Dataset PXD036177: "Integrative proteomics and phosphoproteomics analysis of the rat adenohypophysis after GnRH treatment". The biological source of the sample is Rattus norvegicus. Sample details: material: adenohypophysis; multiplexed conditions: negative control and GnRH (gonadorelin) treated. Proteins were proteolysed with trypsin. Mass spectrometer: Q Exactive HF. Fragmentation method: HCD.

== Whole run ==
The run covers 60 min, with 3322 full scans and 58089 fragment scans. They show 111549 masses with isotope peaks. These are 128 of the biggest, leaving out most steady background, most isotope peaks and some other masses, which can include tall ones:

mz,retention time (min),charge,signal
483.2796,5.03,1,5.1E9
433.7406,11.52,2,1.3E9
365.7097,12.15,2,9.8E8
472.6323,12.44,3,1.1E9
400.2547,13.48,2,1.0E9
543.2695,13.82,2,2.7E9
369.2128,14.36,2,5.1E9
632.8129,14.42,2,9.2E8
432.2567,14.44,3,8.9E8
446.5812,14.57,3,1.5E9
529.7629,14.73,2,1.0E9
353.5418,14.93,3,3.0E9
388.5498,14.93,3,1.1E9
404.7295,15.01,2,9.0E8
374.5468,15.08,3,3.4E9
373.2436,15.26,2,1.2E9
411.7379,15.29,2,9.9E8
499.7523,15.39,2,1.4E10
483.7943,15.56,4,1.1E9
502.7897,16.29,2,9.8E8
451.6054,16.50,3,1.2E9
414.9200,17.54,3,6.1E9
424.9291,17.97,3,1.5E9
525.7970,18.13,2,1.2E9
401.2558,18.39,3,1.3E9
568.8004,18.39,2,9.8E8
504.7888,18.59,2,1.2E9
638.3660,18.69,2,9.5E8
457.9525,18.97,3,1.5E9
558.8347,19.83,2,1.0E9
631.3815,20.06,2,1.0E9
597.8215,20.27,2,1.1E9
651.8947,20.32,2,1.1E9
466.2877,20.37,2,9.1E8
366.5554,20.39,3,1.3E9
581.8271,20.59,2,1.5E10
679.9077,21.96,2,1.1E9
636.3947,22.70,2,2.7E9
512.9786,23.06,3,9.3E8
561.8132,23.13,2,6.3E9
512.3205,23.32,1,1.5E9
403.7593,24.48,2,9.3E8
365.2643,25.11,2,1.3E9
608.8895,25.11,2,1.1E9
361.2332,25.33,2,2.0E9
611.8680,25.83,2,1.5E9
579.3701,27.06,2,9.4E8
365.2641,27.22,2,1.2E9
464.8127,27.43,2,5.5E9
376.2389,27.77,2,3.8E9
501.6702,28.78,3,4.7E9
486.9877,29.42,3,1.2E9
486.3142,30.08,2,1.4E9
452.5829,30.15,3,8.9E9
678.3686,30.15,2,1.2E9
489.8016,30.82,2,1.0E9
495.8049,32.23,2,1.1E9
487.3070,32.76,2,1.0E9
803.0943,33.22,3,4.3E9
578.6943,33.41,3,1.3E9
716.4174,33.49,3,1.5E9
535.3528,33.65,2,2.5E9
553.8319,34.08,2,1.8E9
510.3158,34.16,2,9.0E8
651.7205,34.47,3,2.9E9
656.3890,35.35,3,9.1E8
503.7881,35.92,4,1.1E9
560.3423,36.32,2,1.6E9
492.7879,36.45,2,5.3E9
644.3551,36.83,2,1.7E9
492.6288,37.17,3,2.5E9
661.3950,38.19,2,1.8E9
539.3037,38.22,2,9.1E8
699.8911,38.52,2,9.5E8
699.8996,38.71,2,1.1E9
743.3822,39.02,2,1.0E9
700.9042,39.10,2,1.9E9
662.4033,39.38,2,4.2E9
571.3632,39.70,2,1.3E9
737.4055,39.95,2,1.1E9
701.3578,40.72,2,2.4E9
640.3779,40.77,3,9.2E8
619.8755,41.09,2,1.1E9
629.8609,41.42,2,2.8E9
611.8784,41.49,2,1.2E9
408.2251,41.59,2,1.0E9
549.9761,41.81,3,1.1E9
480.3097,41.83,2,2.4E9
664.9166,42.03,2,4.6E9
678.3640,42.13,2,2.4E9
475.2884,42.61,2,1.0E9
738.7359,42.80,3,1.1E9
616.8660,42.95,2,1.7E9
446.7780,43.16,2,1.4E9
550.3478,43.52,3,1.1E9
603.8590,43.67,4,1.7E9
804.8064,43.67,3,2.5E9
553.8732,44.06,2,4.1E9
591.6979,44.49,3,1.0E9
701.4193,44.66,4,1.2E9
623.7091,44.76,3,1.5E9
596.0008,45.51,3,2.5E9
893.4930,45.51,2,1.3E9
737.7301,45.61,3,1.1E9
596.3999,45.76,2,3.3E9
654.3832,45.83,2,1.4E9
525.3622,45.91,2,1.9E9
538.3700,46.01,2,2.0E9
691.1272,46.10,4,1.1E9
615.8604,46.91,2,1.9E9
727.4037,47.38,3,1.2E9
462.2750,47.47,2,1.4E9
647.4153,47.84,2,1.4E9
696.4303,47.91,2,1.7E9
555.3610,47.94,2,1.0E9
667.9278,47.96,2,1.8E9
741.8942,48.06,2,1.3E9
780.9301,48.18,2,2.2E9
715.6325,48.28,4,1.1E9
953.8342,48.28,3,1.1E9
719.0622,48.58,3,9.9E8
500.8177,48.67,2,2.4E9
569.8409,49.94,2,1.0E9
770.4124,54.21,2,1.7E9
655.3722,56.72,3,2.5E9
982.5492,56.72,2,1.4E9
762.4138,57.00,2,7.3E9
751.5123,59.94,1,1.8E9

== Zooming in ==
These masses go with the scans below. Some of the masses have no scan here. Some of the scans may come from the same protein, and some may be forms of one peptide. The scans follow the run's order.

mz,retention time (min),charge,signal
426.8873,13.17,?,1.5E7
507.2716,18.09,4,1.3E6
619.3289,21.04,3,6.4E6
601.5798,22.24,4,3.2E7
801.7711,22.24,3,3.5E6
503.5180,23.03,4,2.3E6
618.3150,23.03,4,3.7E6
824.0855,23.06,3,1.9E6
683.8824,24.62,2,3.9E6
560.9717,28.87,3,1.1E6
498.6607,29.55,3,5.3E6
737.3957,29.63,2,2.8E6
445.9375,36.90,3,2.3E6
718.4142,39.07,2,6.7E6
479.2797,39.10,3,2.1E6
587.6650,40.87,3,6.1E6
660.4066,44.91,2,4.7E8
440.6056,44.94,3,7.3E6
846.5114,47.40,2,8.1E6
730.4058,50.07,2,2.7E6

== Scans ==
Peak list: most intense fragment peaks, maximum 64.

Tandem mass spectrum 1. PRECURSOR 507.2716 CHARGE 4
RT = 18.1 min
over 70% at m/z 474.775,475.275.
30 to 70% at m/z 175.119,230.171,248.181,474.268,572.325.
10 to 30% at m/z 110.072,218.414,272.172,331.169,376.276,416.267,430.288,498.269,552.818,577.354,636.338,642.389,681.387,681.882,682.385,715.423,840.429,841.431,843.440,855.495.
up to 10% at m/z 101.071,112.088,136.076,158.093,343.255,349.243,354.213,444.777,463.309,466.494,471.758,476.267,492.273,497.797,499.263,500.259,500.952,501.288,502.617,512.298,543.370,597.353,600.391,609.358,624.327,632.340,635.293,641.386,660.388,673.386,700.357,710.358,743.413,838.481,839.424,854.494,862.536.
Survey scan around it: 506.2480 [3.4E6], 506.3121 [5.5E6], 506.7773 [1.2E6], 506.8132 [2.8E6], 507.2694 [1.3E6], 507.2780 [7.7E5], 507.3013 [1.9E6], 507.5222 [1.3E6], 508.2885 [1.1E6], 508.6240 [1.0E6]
Match: [TMT6plex]-LSIGDGQQHHM[Oxidation]GGSK[TMT6plex]
Reliability: probable, 90%
From: Fibrinogen gamma chain (Fgg, P02680)
Assigned peaks:
101.071: Q immonium
110.072: H immonium
230.171: whole tag
343.255: b1
376.276: y1
430.288: b2
463.309: y2
543.370: b3
577.354: y4
600.391: b4
660.388: y5-CH4SO
715.423: b5
843.440: y6-H2O

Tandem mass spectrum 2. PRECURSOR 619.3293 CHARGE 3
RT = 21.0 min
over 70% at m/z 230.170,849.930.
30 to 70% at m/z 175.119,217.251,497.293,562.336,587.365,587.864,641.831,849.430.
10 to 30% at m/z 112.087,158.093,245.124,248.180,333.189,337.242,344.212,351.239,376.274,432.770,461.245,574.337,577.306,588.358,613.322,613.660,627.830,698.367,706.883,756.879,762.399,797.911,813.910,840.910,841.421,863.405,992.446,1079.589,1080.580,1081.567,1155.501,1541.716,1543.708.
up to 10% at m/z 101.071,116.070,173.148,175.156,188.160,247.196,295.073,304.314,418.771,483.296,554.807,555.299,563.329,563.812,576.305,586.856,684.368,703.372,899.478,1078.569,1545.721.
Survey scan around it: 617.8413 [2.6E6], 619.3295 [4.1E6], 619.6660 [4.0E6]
Match: [TMT6plex]-NK[TMT6plex]YEC[Carbamidomethyl]EIQASR
Reliability: confident, 99%
From: Breast cancer metastasis-suppressor 1-like (Predicted), isoform CRA_b (Brms1l, B1WC78)
Assigned peaks:
101.071: Q immonium
112.087: R-NH3 immonium
158.093: y1-NH3
175.119: y1
230.170: whole tag
245.124: y2-NH3
333.189: y3
344.212: b1
351.239: b2 2+
432.770: b3 2+
461.245: y4
497.293: b4 2+
574.337: y5
577.306: b5 2+
613.322: p-H2O 3+
613.660: p-NH3 3+
641.831: b6 2+
698.367: b7 2+
703.372: y6
756.879: y10 2+
762.399: b8 2+
797.911: b9 2+
841.421: b10 2+
863.405: y7
992.446: y8
1155.501: y9

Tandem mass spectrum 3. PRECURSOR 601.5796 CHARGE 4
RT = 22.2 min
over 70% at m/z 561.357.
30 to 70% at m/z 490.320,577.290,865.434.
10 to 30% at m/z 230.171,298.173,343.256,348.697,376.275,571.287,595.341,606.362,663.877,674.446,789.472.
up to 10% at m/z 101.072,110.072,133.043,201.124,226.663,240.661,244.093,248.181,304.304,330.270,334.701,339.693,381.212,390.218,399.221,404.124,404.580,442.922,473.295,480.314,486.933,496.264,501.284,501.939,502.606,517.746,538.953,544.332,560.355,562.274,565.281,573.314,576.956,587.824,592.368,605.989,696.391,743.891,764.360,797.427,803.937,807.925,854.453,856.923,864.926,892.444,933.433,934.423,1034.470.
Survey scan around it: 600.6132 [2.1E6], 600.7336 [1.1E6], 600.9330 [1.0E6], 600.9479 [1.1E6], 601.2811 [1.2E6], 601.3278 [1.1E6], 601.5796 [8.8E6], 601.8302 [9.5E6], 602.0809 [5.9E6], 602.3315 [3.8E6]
Match: [TMT6plex]-IHDTTGK[TMT6plex]DC[Carbamidomethyl]QDIANK[TMT6plex]
Reliability: confident, 99%
From: Fibrinogen gamma chain (Fgg, P02680)
Assigned peaks:
101.072: Q immonium
110.072: H immonium
133.043: C(cam) immonium
230.171: whole tag
240.661: b2 2+
244.093: int(QD)
298.173: b3 2+
339.693: b4-H2O 2+
343.256: b1
348.697: b4 2+
376.275: y1
390.218: b5-H2O 2+
399.221: b5 2+
404.124: int(DC[Carbamidomethyl]Q)
404.580: b7 3+
442.922: b8 3+
473.295: y2-NH3
480.314: b2
490.320: y2
496.264: b9 3+
538.953: b10 3+
544.332: y3-NH3
561.357: y3
577.290: b11 3+
595.341: b3
606.362: b7 2+
663.877: b8 2+
674.446: y4
696.391: b4
743.891: b9 2+
789.472: y5
797.427: b5
803.937: y10 2+
807.925: b10 2+
854.453: b6
856.923: b11-NH3 2+
865.434: b11 2+

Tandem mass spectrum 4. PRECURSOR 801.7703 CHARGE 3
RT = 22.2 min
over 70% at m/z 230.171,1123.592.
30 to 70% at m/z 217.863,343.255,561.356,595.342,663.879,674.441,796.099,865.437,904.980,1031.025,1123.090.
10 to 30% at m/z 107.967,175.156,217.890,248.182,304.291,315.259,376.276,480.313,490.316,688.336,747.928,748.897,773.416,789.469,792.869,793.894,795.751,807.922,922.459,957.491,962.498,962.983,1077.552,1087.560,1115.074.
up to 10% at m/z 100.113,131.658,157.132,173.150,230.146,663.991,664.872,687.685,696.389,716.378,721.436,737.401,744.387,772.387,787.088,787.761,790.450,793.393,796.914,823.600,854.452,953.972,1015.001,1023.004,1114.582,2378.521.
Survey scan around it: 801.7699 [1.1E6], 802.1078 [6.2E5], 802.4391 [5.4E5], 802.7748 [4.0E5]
The same neutral mass as scan 3, at another charge and at about the same time. Recurring here: scan 3's b8 2+, b10 2+, b11 2+, y1, y2, y3, y4 and y5.
Match: [TMT6plex]-IHDTTGK[TMT6plex]DC[Carbamidomethyl]QDIANK[TMT6plex]
Reliability: confident, 99%
From: Fibrinogen gamma chain (Fgg, P02680)
Assigned peaks:
230.171: whole tag
315.259: a1
343.255: b1
376.276: y1
480.313: b2
490.316: y2
561.356: y3
595.342: b3
663.879: b8 2+
674.441: y4
687.685: y14 3+
696.389: b4
789.469: y5
796.099: p-NH3 3+
807.922: b10 2+
854.452: b6
865.437: b11 2+
904.980: y12 2+
953.972: y13-NH3 2+
957.491: b13 2+
962.498: y13 2+
1031.025: y14 2+
1077.552: y7

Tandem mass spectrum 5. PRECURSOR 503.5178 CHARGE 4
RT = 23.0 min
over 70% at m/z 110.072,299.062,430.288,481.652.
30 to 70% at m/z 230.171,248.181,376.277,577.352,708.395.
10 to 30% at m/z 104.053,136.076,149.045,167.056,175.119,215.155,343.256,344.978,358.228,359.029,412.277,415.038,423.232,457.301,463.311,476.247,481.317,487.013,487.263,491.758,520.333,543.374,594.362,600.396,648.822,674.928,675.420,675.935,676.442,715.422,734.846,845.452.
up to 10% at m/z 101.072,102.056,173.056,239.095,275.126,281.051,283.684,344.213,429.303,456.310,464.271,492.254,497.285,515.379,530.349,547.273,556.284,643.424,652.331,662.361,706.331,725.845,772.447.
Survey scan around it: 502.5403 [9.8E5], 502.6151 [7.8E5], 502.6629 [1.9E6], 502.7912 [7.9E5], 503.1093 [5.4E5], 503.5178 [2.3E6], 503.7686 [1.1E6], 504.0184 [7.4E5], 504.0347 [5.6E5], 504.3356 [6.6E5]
Compared with scan 1, this peptide measures about 15.02 Da lighter. Shared peaks include scan 1's b1, b2, b3, b4, b5, y1, y2 and y4.
Match: [TMT6plex]-LSIGDGQQ[Deamidated]HHMGGSK[TMT6plex]
Reliability: likely, 80%
Competing matches: [TMT6plex]-LSIGDGQ[Deamidated]QHHMGGSK[TMT6plex] - unlikely, 20%
These differ only in where the modification sits.
From: Fibrinogen gamma chain (Fgg, P02680)
Assigned peaks under the best match:
101.072: Q immonium
104.053: M immonium
110.072: H immonium
173.056: int(GD)
230.171: whole tag
275.126: int(HH)
343.256: b1
376.277: y1
412.277: b2-H2O
423.232: y6 2+
430.288: b2
463.311: y2
491.758: y7 2+
515.379: a3
520.333: y3
543.374: b3
547.273: y8-H2O 2+
556.284: y8 2+
577.352: y4
600.396: b4
648.822: y10 2+
652.331: b10 2+
706.331: y11 2+
708.395: y5
715.422: b5
725.845: y12-H2O 2+
734.846: y12 2+
772.447: b6
845.452: y6

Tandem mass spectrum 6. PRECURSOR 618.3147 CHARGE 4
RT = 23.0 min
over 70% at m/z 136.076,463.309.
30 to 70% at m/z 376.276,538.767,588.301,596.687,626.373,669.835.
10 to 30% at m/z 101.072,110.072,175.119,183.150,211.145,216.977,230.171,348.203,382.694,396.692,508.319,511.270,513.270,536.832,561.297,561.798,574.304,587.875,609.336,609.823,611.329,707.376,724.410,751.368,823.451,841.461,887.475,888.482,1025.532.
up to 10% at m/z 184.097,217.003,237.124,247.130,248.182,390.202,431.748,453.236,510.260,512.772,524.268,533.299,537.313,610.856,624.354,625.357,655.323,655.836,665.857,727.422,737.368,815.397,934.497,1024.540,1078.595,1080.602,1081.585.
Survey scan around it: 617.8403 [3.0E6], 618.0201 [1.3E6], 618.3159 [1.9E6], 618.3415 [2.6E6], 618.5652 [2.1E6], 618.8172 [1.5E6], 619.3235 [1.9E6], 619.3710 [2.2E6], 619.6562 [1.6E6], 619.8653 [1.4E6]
Match: [TMT6plex]-C[Carbamidomethyl]HAGHLNGVYYQGGTYSK[TMT6plex]
Reliability: confident, 99%
From: Fibrinogen gamma chain (Fgg, P02680)
Assigned peaks:
101.072: Q immonium
110.072: H immonium
136.076: Y immonium
230.171: whole tag
376.276: y1
390.202: b1
396.692: b5 2+
453.236: b6 2+
463.309: y2
510.260: b7 2+
538.767: b8 2+
588.301: b9 2+
626.373: y3
655.323: b4
669.835: b10 2+
727.422: y4
751.368: b11 2+
815.397: b12 2+
823.451: y6-H2O
841.461: y6

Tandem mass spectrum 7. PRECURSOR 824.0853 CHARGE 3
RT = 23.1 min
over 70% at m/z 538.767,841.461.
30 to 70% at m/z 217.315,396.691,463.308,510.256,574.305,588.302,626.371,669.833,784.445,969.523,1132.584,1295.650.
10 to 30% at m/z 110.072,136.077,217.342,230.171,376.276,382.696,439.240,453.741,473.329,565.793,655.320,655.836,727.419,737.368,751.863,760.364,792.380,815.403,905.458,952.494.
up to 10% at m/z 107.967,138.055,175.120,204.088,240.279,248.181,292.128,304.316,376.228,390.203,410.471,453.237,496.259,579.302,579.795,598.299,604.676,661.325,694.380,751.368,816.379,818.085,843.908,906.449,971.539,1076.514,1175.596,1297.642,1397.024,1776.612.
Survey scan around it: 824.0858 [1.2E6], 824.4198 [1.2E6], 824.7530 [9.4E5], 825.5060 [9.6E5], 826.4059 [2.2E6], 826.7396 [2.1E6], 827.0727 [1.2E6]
Same neutral mass as scan 6, at another charge and at about the same time. Recurring here: scan 6's b10 2+, b11 2+, b12 2+, y1, y2, y3, y4 and y6.
Match: [TMT6plex]-C[Carbamidomethyl]HAGHLNGVYYQGGTYSK[TMT6plex]
Reliability: confident, 99%
From: Fibrinogen gamma chain (Fgg, P02680)
Assigned peaks:
110.072: H immonium
136.077: Y immonium
230.171: whole tag
292.128: int(YQ)
376.276: y1
390.203: b1
396.691: b5 2+
453.237: b6 2+
463.308: y2
510.256: b7 2+
538.767: b8 2+
579.302: b9-H2O 2+
579.795: b9-NH3 2+
588.302: b9 2+
598.299: b3
626.371: y3
655.320: b4
661.325: b10-NH3 2+
669.833: b10 2+
727.419: y4
751.368: b11 2+
751.863: b11 2+ isotope
784.445: y5
792.380: b5
815.403: b12 2+
818.085: p-H2O 3+
841.461: y6
843.908: b13 2+
905.458: b6
952.494: y7-NH3
969.523: y7
1132.584: y8
1175.596: b9
1295.650: y9

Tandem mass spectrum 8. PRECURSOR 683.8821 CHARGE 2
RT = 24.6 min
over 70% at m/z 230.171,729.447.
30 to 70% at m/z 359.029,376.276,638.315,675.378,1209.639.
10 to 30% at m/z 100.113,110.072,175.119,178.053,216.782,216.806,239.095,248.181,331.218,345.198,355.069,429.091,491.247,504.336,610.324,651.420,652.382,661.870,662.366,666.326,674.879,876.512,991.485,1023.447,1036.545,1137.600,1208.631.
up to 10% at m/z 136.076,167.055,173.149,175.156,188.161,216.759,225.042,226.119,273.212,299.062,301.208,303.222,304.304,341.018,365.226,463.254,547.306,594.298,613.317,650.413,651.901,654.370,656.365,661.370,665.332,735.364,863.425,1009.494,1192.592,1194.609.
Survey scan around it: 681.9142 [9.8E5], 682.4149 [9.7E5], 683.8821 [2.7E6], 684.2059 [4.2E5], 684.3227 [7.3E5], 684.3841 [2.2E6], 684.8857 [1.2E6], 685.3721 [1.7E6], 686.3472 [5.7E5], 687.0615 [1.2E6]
Match: [TMT6plex]-TC[Carbamidomethyl]FPQQK[TMT6plex]
Reliability: confident, 99%
From: Dystrobrevin beta (Dtnb, P84060)
Assigned peaks:
230.171: whole tag
303.222: a1
331.218: b1
365.226: y4 2+
376.276: y1
463.254: a2
491.247: b2
504.336: y2
610.324: a3
638.315: b3
674.879: p-H2O 2+
675.378: p-H2O 2+ isotope
729.447: y4
735.364: b4
863.425: b5
876.512: y5
991.485: b6
1036.545: y6

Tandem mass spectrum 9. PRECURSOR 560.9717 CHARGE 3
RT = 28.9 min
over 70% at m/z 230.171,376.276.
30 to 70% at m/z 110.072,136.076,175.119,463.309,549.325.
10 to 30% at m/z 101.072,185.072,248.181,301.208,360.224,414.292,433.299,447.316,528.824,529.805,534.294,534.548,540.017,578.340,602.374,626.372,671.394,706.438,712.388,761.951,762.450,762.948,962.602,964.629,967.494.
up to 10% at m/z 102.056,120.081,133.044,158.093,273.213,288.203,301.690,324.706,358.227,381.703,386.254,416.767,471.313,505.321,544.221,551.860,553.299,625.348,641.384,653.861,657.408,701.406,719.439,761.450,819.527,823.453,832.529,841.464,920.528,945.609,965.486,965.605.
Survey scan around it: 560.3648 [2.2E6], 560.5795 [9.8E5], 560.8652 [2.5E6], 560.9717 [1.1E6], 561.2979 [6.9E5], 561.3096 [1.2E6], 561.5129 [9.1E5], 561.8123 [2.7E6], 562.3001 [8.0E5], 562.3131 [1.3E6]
Relative to scan 6, the neutral mass is about 789.34 Da lighter. The peaks in common include scan 6's y1, y2, y3 and y6.
Match: [TMT6plex]-GVYYQGGTYSK[TMT6plex]
Reliability: confident, 99%
From: Fibrinogen gamma chain (Fgg, P02680)
Assigned peaks:
101.072: Q immonium
136.076: Y immonium
230.171: whole tag
376.276: y1
463.309: y2
549.325: b3
626.372: y3
712.388: b4
823.453: y6-H2O
841.464: y6

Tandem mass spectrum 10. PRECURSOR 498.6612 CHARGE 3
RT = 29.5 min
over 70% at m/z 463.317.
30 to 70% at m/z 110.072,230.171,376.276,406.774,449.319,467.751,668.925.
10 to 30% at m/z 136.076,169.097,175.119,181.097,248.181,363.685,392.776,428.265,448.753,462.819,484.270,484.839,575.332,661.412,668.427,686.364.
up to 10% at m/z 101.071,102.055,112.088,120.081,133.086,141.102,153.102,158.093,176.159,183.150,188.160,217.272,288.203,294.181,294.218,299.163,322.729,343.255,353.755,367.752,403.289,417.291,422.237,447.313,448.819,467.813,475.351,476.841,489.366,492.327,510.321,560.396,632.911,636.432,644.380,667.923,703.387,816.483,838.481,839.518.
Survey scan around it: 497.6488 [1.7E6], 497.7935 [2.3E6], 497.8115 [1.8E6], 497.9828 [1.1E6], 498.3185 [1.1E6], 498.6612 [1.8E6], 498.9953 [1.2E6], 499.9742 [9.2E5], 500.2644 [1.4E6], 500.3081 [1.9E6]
Match: [TMT6plex]-K[TMT6plex]FVGEVK[TMT6plex]
Reliability: probable, 90%
From: V-type proton ATPase subunit a (Atp6v0a2, Q2I6B1)
Assigned peaks:
102.055: E immonium
120.081: F immonium
230.171: whole tag
294.181: y3-NH3 2+
294.218: b1 2+
367.752: b2 2+
376.276: y1
417.291: b3 2+
475.351: y2
510.321: b5 2+
644.380: y4-NH3
661.412: y4

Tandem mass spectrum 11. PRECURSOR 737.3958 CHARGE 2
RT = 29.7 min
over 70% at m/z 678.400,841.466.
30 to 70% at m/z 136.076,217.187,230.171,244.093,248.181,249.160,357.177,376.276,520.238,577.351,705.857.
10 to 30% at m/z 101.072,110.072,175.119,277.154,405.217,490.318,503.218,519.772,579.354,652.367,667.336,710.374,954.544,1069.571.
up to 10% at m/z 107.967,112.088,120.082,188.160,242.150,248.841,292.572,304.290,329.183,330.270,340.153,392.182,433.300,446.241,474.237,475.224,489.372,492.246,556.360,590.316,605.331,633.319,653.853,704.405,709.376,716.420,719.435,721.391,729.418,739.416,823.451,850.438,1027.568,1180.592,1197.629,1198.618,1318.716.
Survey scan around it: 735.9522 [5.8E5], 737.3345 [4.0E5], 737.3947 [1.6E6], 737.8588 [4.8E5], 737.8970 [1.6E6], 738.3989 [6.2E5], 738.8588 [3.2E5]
Match: YLQDIYTSNK[TMT6plex]
Reliability: confident, 99%
From: Fibrinogen gamma chain (Fgg, P02680)
Assigned peaks:
101.072: Q immonium
136.076: Y immonium
230.171: whole tag
242.150: int(LQ)
244.093: int(QD)
249.160: a2
277.154: b2
357.177: int(LQD)
376.276: y1
392.182: int(DIY)
405.217: b3
490.318: y2
492.246: a4
503.218: b4-NH3
520.238: b4
577.351: y3
590.316: y8-H2O 2+
605.331: a5
633.319: b5
678.400: y4
823.451: y5-H2O
841.466: y5
954.544: y6
1069.571: y7
1180.592: y8-NH3
1197.629: y8

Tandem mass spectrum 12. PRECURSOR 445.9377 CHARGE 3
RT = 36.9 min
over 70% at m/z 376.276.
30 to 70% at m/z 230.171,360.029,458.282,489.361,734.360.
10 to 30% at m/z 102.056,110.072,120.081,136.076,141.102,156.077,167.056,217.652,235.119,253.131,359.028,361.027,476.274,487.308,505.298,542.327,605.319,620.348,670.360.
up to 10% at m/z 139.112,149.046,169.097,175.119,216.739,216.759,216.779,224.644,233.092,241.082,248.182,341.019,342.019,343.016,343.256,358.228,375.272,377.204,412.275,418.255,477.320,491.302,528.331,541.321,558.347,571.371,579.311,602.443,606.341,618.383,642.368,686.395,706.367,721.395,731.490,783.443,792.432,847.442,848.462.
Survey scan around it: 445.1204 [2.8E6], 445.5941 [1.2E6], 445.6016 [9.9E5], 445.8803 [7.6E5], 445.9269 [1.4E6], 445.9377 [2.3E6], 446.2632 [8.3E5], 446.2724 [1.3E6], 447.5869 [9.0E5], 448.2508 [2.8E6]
Match: [TMT6plex]-M[Oxidation]VEEILK[TMT6plex]
Reliability: confident, 99%
From: Fibrinogen gamma chain (Fgg, P02680)
Assigned peaks:
102.056: E immonium
230.171: whole tag
376.276: y1
377.204: b1
412.275: b2-CH4SO
476.274: b2
489.361: y2
541.321: b3-CH4SO
602.443: y3
605.319: b3
670.360: b4-CH4SO
706.367: a4
731.490: y4
734.360: b4
783.443: b5-CH4SO
847.442: b5

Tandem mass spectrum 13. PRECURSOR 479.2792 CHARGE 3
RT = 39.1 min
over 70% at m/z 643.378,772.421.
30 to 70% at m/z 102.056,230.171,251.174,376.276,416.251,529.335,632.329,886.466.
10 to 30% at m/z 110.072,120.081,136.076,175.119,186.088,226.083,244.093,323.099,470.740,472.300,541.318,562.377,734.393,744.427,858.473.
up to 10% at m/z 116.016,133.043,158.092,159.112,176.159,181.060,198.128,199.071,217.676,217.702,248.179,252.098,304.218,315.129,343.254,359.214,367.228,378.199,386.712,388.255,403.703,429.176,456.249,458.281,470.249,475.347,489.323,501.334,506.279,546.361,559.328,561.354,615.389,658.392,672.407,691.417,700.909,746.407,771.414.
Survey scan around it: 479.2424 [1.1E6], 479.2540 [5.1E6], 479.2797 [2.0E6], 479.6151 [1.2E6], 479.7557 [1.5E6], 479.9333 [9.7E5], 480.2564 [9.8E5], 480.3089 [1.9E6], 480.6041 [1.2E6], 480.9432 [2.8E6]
Match: [TMT6plex]-ELC[Carbamidomethyl]LESVK[TMT6plex]
Reliability: probable, 90%
From: Breast cancer metastasis-suppressor 1-like (Predicted), isoform CRA_b (Brms1l, B1WC78)
Assigned peaks:
102.056: E immonium
133.043: C(cam) immonium
230.171: whole tag
359.214: b1
376.276: y1
472.300: b2
475.347: y2
562.377: y3
632.329: b3
691.417: y4

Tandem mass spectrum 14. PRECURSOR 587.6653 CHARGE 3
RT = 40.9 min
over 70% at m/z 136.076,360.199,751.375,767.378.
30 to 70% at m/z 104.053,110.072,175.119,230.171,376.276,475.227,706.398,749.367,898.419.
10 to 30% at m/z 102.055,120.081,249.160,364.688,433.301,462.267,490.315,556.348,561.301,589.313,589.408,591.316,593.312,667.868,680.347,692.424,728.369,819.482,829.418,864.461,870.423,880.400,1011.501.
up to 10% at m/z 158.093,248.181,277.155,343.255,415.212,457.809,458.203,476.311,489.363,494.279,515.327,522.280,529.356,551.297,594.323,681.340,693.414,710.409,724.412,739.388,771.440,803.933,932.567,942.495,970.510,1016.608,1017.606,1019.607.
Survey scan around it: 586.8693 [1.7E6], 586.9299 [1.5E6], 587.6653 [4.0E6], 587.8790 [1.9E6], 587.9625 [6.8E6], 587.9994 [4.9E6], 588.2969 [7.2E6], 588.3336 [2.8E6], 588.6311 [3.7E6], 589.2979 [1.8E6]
Match: [TMT6plex]-YEALLLTHESSIR
Reliability: confident, 99%
From: Fibrinogen gamma chain (Fgg, P02680)
Assigned peaks:
102.055: E immonium
110.072: H immonium
136.076: Y immonium
158.093: y1-NH3
175.119: y1
230.171: whole tag
364.688: y6 2+
415.212: y7 2+
462.267: y4
494.279: a2
522.280: b2
591.316: y5
593.312: b3
706.398: b4
728.369: y6
819.482: b5
829.418: y7
932.567: b6
942.495: y8
Apparently also in the isolation window: [TMT6plex]-TYGESMLYLDGQR, charge 3, m/z 587.96; its peaks: y3 360.199, y4 475.227, b4 680.347, y6 751.375, b5 767.378, y7 864.461, b6 898.419, b7 1011.501

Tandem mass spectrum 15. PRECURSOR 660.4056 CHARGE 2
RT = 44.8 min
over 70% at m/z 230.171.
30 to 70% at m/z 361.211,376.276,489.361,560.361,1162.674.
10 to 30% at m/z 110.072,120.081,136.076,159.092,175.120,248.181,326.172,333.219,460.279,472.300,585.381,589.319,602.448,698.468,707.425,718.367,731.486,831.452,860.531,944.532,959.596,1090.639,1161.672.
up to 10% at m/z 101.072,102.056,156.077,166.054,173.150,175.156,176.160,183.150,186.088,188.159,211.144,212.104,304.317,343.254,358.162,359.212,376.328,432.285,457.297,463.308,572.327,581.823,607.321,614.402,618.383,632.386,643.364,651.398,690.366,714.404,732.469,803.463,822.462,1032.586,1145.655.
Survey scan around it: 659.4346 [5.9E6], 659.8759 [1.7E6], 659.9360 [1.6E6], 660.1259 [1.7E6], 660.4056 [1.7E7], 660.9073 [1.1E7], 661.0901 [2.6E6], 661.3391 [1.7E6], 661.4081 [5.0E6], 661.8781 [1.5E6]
Relative to scan 12, this peptide measures about 15.99 Da lighter. Shared peaks include scan 12's y1, y2, y3 and y4. Moved by the same mass: scan 12's b1 to 361.211, b2 to 460.279, b3 to 589.319, b4 to 718.367, b5 to 831.452.
Match: [TMT6plex]-MVEEILK[TMT6plex]
Reliability: confident, 99%
From: Fibrinogen gamma chain (Fgg, P02680)
Assigned peaks:
102.056: E immonium
230.171: whole tag
333.219: a1
358.162: int(VEE)
361.211: b1
376.276: y1
432.285: a2
460.279: b2
489.361: y2
589.319: b3
602.448: y3
651.398: p-H2O 2+
690.366: a4
718.367: b4
731.486: y4
831.452: b5
860.531: y5
944.532: b6
959.596: y6

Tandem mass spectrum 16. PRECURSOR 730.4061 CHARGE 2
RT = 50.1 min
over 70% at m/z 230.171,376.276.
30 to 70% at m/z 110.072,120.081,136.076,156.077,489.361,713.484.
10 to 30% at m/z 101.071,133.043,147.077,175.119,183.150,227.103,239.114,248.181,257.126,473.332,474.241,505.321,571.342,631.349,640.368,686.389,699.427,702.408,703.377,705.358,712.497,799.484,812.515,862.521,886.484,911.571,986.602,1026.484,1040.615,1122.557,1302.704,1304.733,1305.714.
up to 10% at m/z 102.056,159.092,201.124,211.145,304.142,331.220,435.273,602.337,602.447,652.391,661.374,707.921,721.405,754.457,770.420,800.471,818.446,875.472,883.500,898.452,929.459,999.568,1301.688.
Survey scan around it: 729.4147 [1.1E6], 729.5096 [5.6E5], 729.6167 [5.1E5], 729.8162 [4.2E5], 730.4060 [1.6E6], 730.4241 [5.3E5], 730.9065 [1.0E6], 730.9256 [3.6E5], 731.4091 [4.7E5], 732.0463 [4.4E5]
Match: [TMT6plex]-NLLELVEYTH
Reliability: confident, 99%
From: V-type proton ATPase subunit a (Atp6v0a2, Q2I6B1)
Assigned peaks:
102.056: E immonium
110.072: H immonium
136.076: Y immonium
156.077: y1
230.171: whole tag
239.114: y2-H2O
257.126: y2
699.427: b4
721.405: p-H2O 2+
812.515: b5
911.571: b6
1040.615: b7
1304.733: b9

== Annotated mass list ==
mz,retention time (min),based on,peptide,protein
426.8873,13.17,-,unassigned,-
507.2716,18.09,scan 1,[TMT6plex]-LSIGDGQQHHM[Oxidation]GGSK[TMT6plex],Fgg
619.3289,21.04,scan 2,[TMT6plex]-NK[TMT6plex]YEC[Carbamidomethyl]EIQASR,Brms1l
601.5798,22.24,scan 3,[TMT6plex]-IHDTTGK[TMT6plex]DC[Carbamidomethyl]QDIANK[TMT6plex],Fgg
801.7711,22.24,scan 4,[TMT6plex]-IHDTTGK[TMT6plex]DC[Carbamidomethyl]QDIANK[TMT6plex],Fgg
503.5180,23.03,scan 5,[TMT6plex]-LSIGDGQQ[Deamidated]HHMGGSK[TMT6plex] (site uncertain),Fgg
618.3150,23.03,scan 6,[TMT6plex]-C[Carbamidomethyl]HAGHLNGVYYQGGTYSK[TMT6plex],Fgg
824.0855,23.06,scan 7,[TMT6plex]-C[Carbamidomethyl]HAGHLNGVYYQGGTYSK[TMT6plex],Fgg
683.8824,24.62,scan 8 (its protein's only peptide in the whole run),[TMT6plex]-TC[Carbamidomethyl]FPQQK[TMT6plex],Dtnb (rests on one peptide)
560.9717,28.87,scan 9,[TMT6plex]-GVYYQGGTYSK[TMT6plex],Fgg
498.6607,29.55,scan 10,[TMT6plex]-K[TMT6plex]FVGEVK[TMT6plex],Atp6v0a2
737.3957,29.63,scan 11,YLQDIYTSNK[TMT6plex],Fgg
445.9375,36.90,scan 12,[TMT6plex]-M[Oxidation]VEEILK[TMT6plex],Fgg
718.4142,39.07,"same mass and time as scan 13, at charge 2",[TMT6plex]-ELC[Carbamidomethyl]LESVK[TMT6plex],Brms1l
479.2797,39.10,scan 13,[TMT6plex]-ELC[Carbamidomethyl]LESVK[TMT6plex],Brms1l
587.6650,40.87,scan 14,[TMT6plex]-YEALLLTHESSIR,Fgg
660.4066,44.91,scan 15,[TMT6plex]-MVEEILK[TMT6plex],Fgg
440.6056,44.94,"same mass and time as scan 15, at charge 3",[TMT6plex]-MVEEILK[TMT6plex],Fgg
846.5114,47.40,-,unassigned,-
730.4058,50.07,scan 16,[TMT6plex]-NLLELVEYTH,Atp6v0a2

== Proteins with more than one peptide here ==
- Scans 1, 3, 4, 5, 6, 7, 9, 11, 12, 14 and 15: 7 peptides of Fibrinogen gamma chain (Fgg, P02680). These scans cover residues 115-144, 171-185, 365-382 and 418-432 of its 445 residues.
- Scans 2 and 13: 2 peptides of Breast cancer metastasis-suppressor 1-like (Predicted), isoform CRA_b (Brms1l, B1WC78). These scans cover residues 125-143 of its 323 residues.
- Scans 10 and 16: 2 peptides of V-type proton ATPase subunit a (Atp6v0a2, Q2I6B1). These scans cover residues 50-56 and 121-130 of its 856 residues.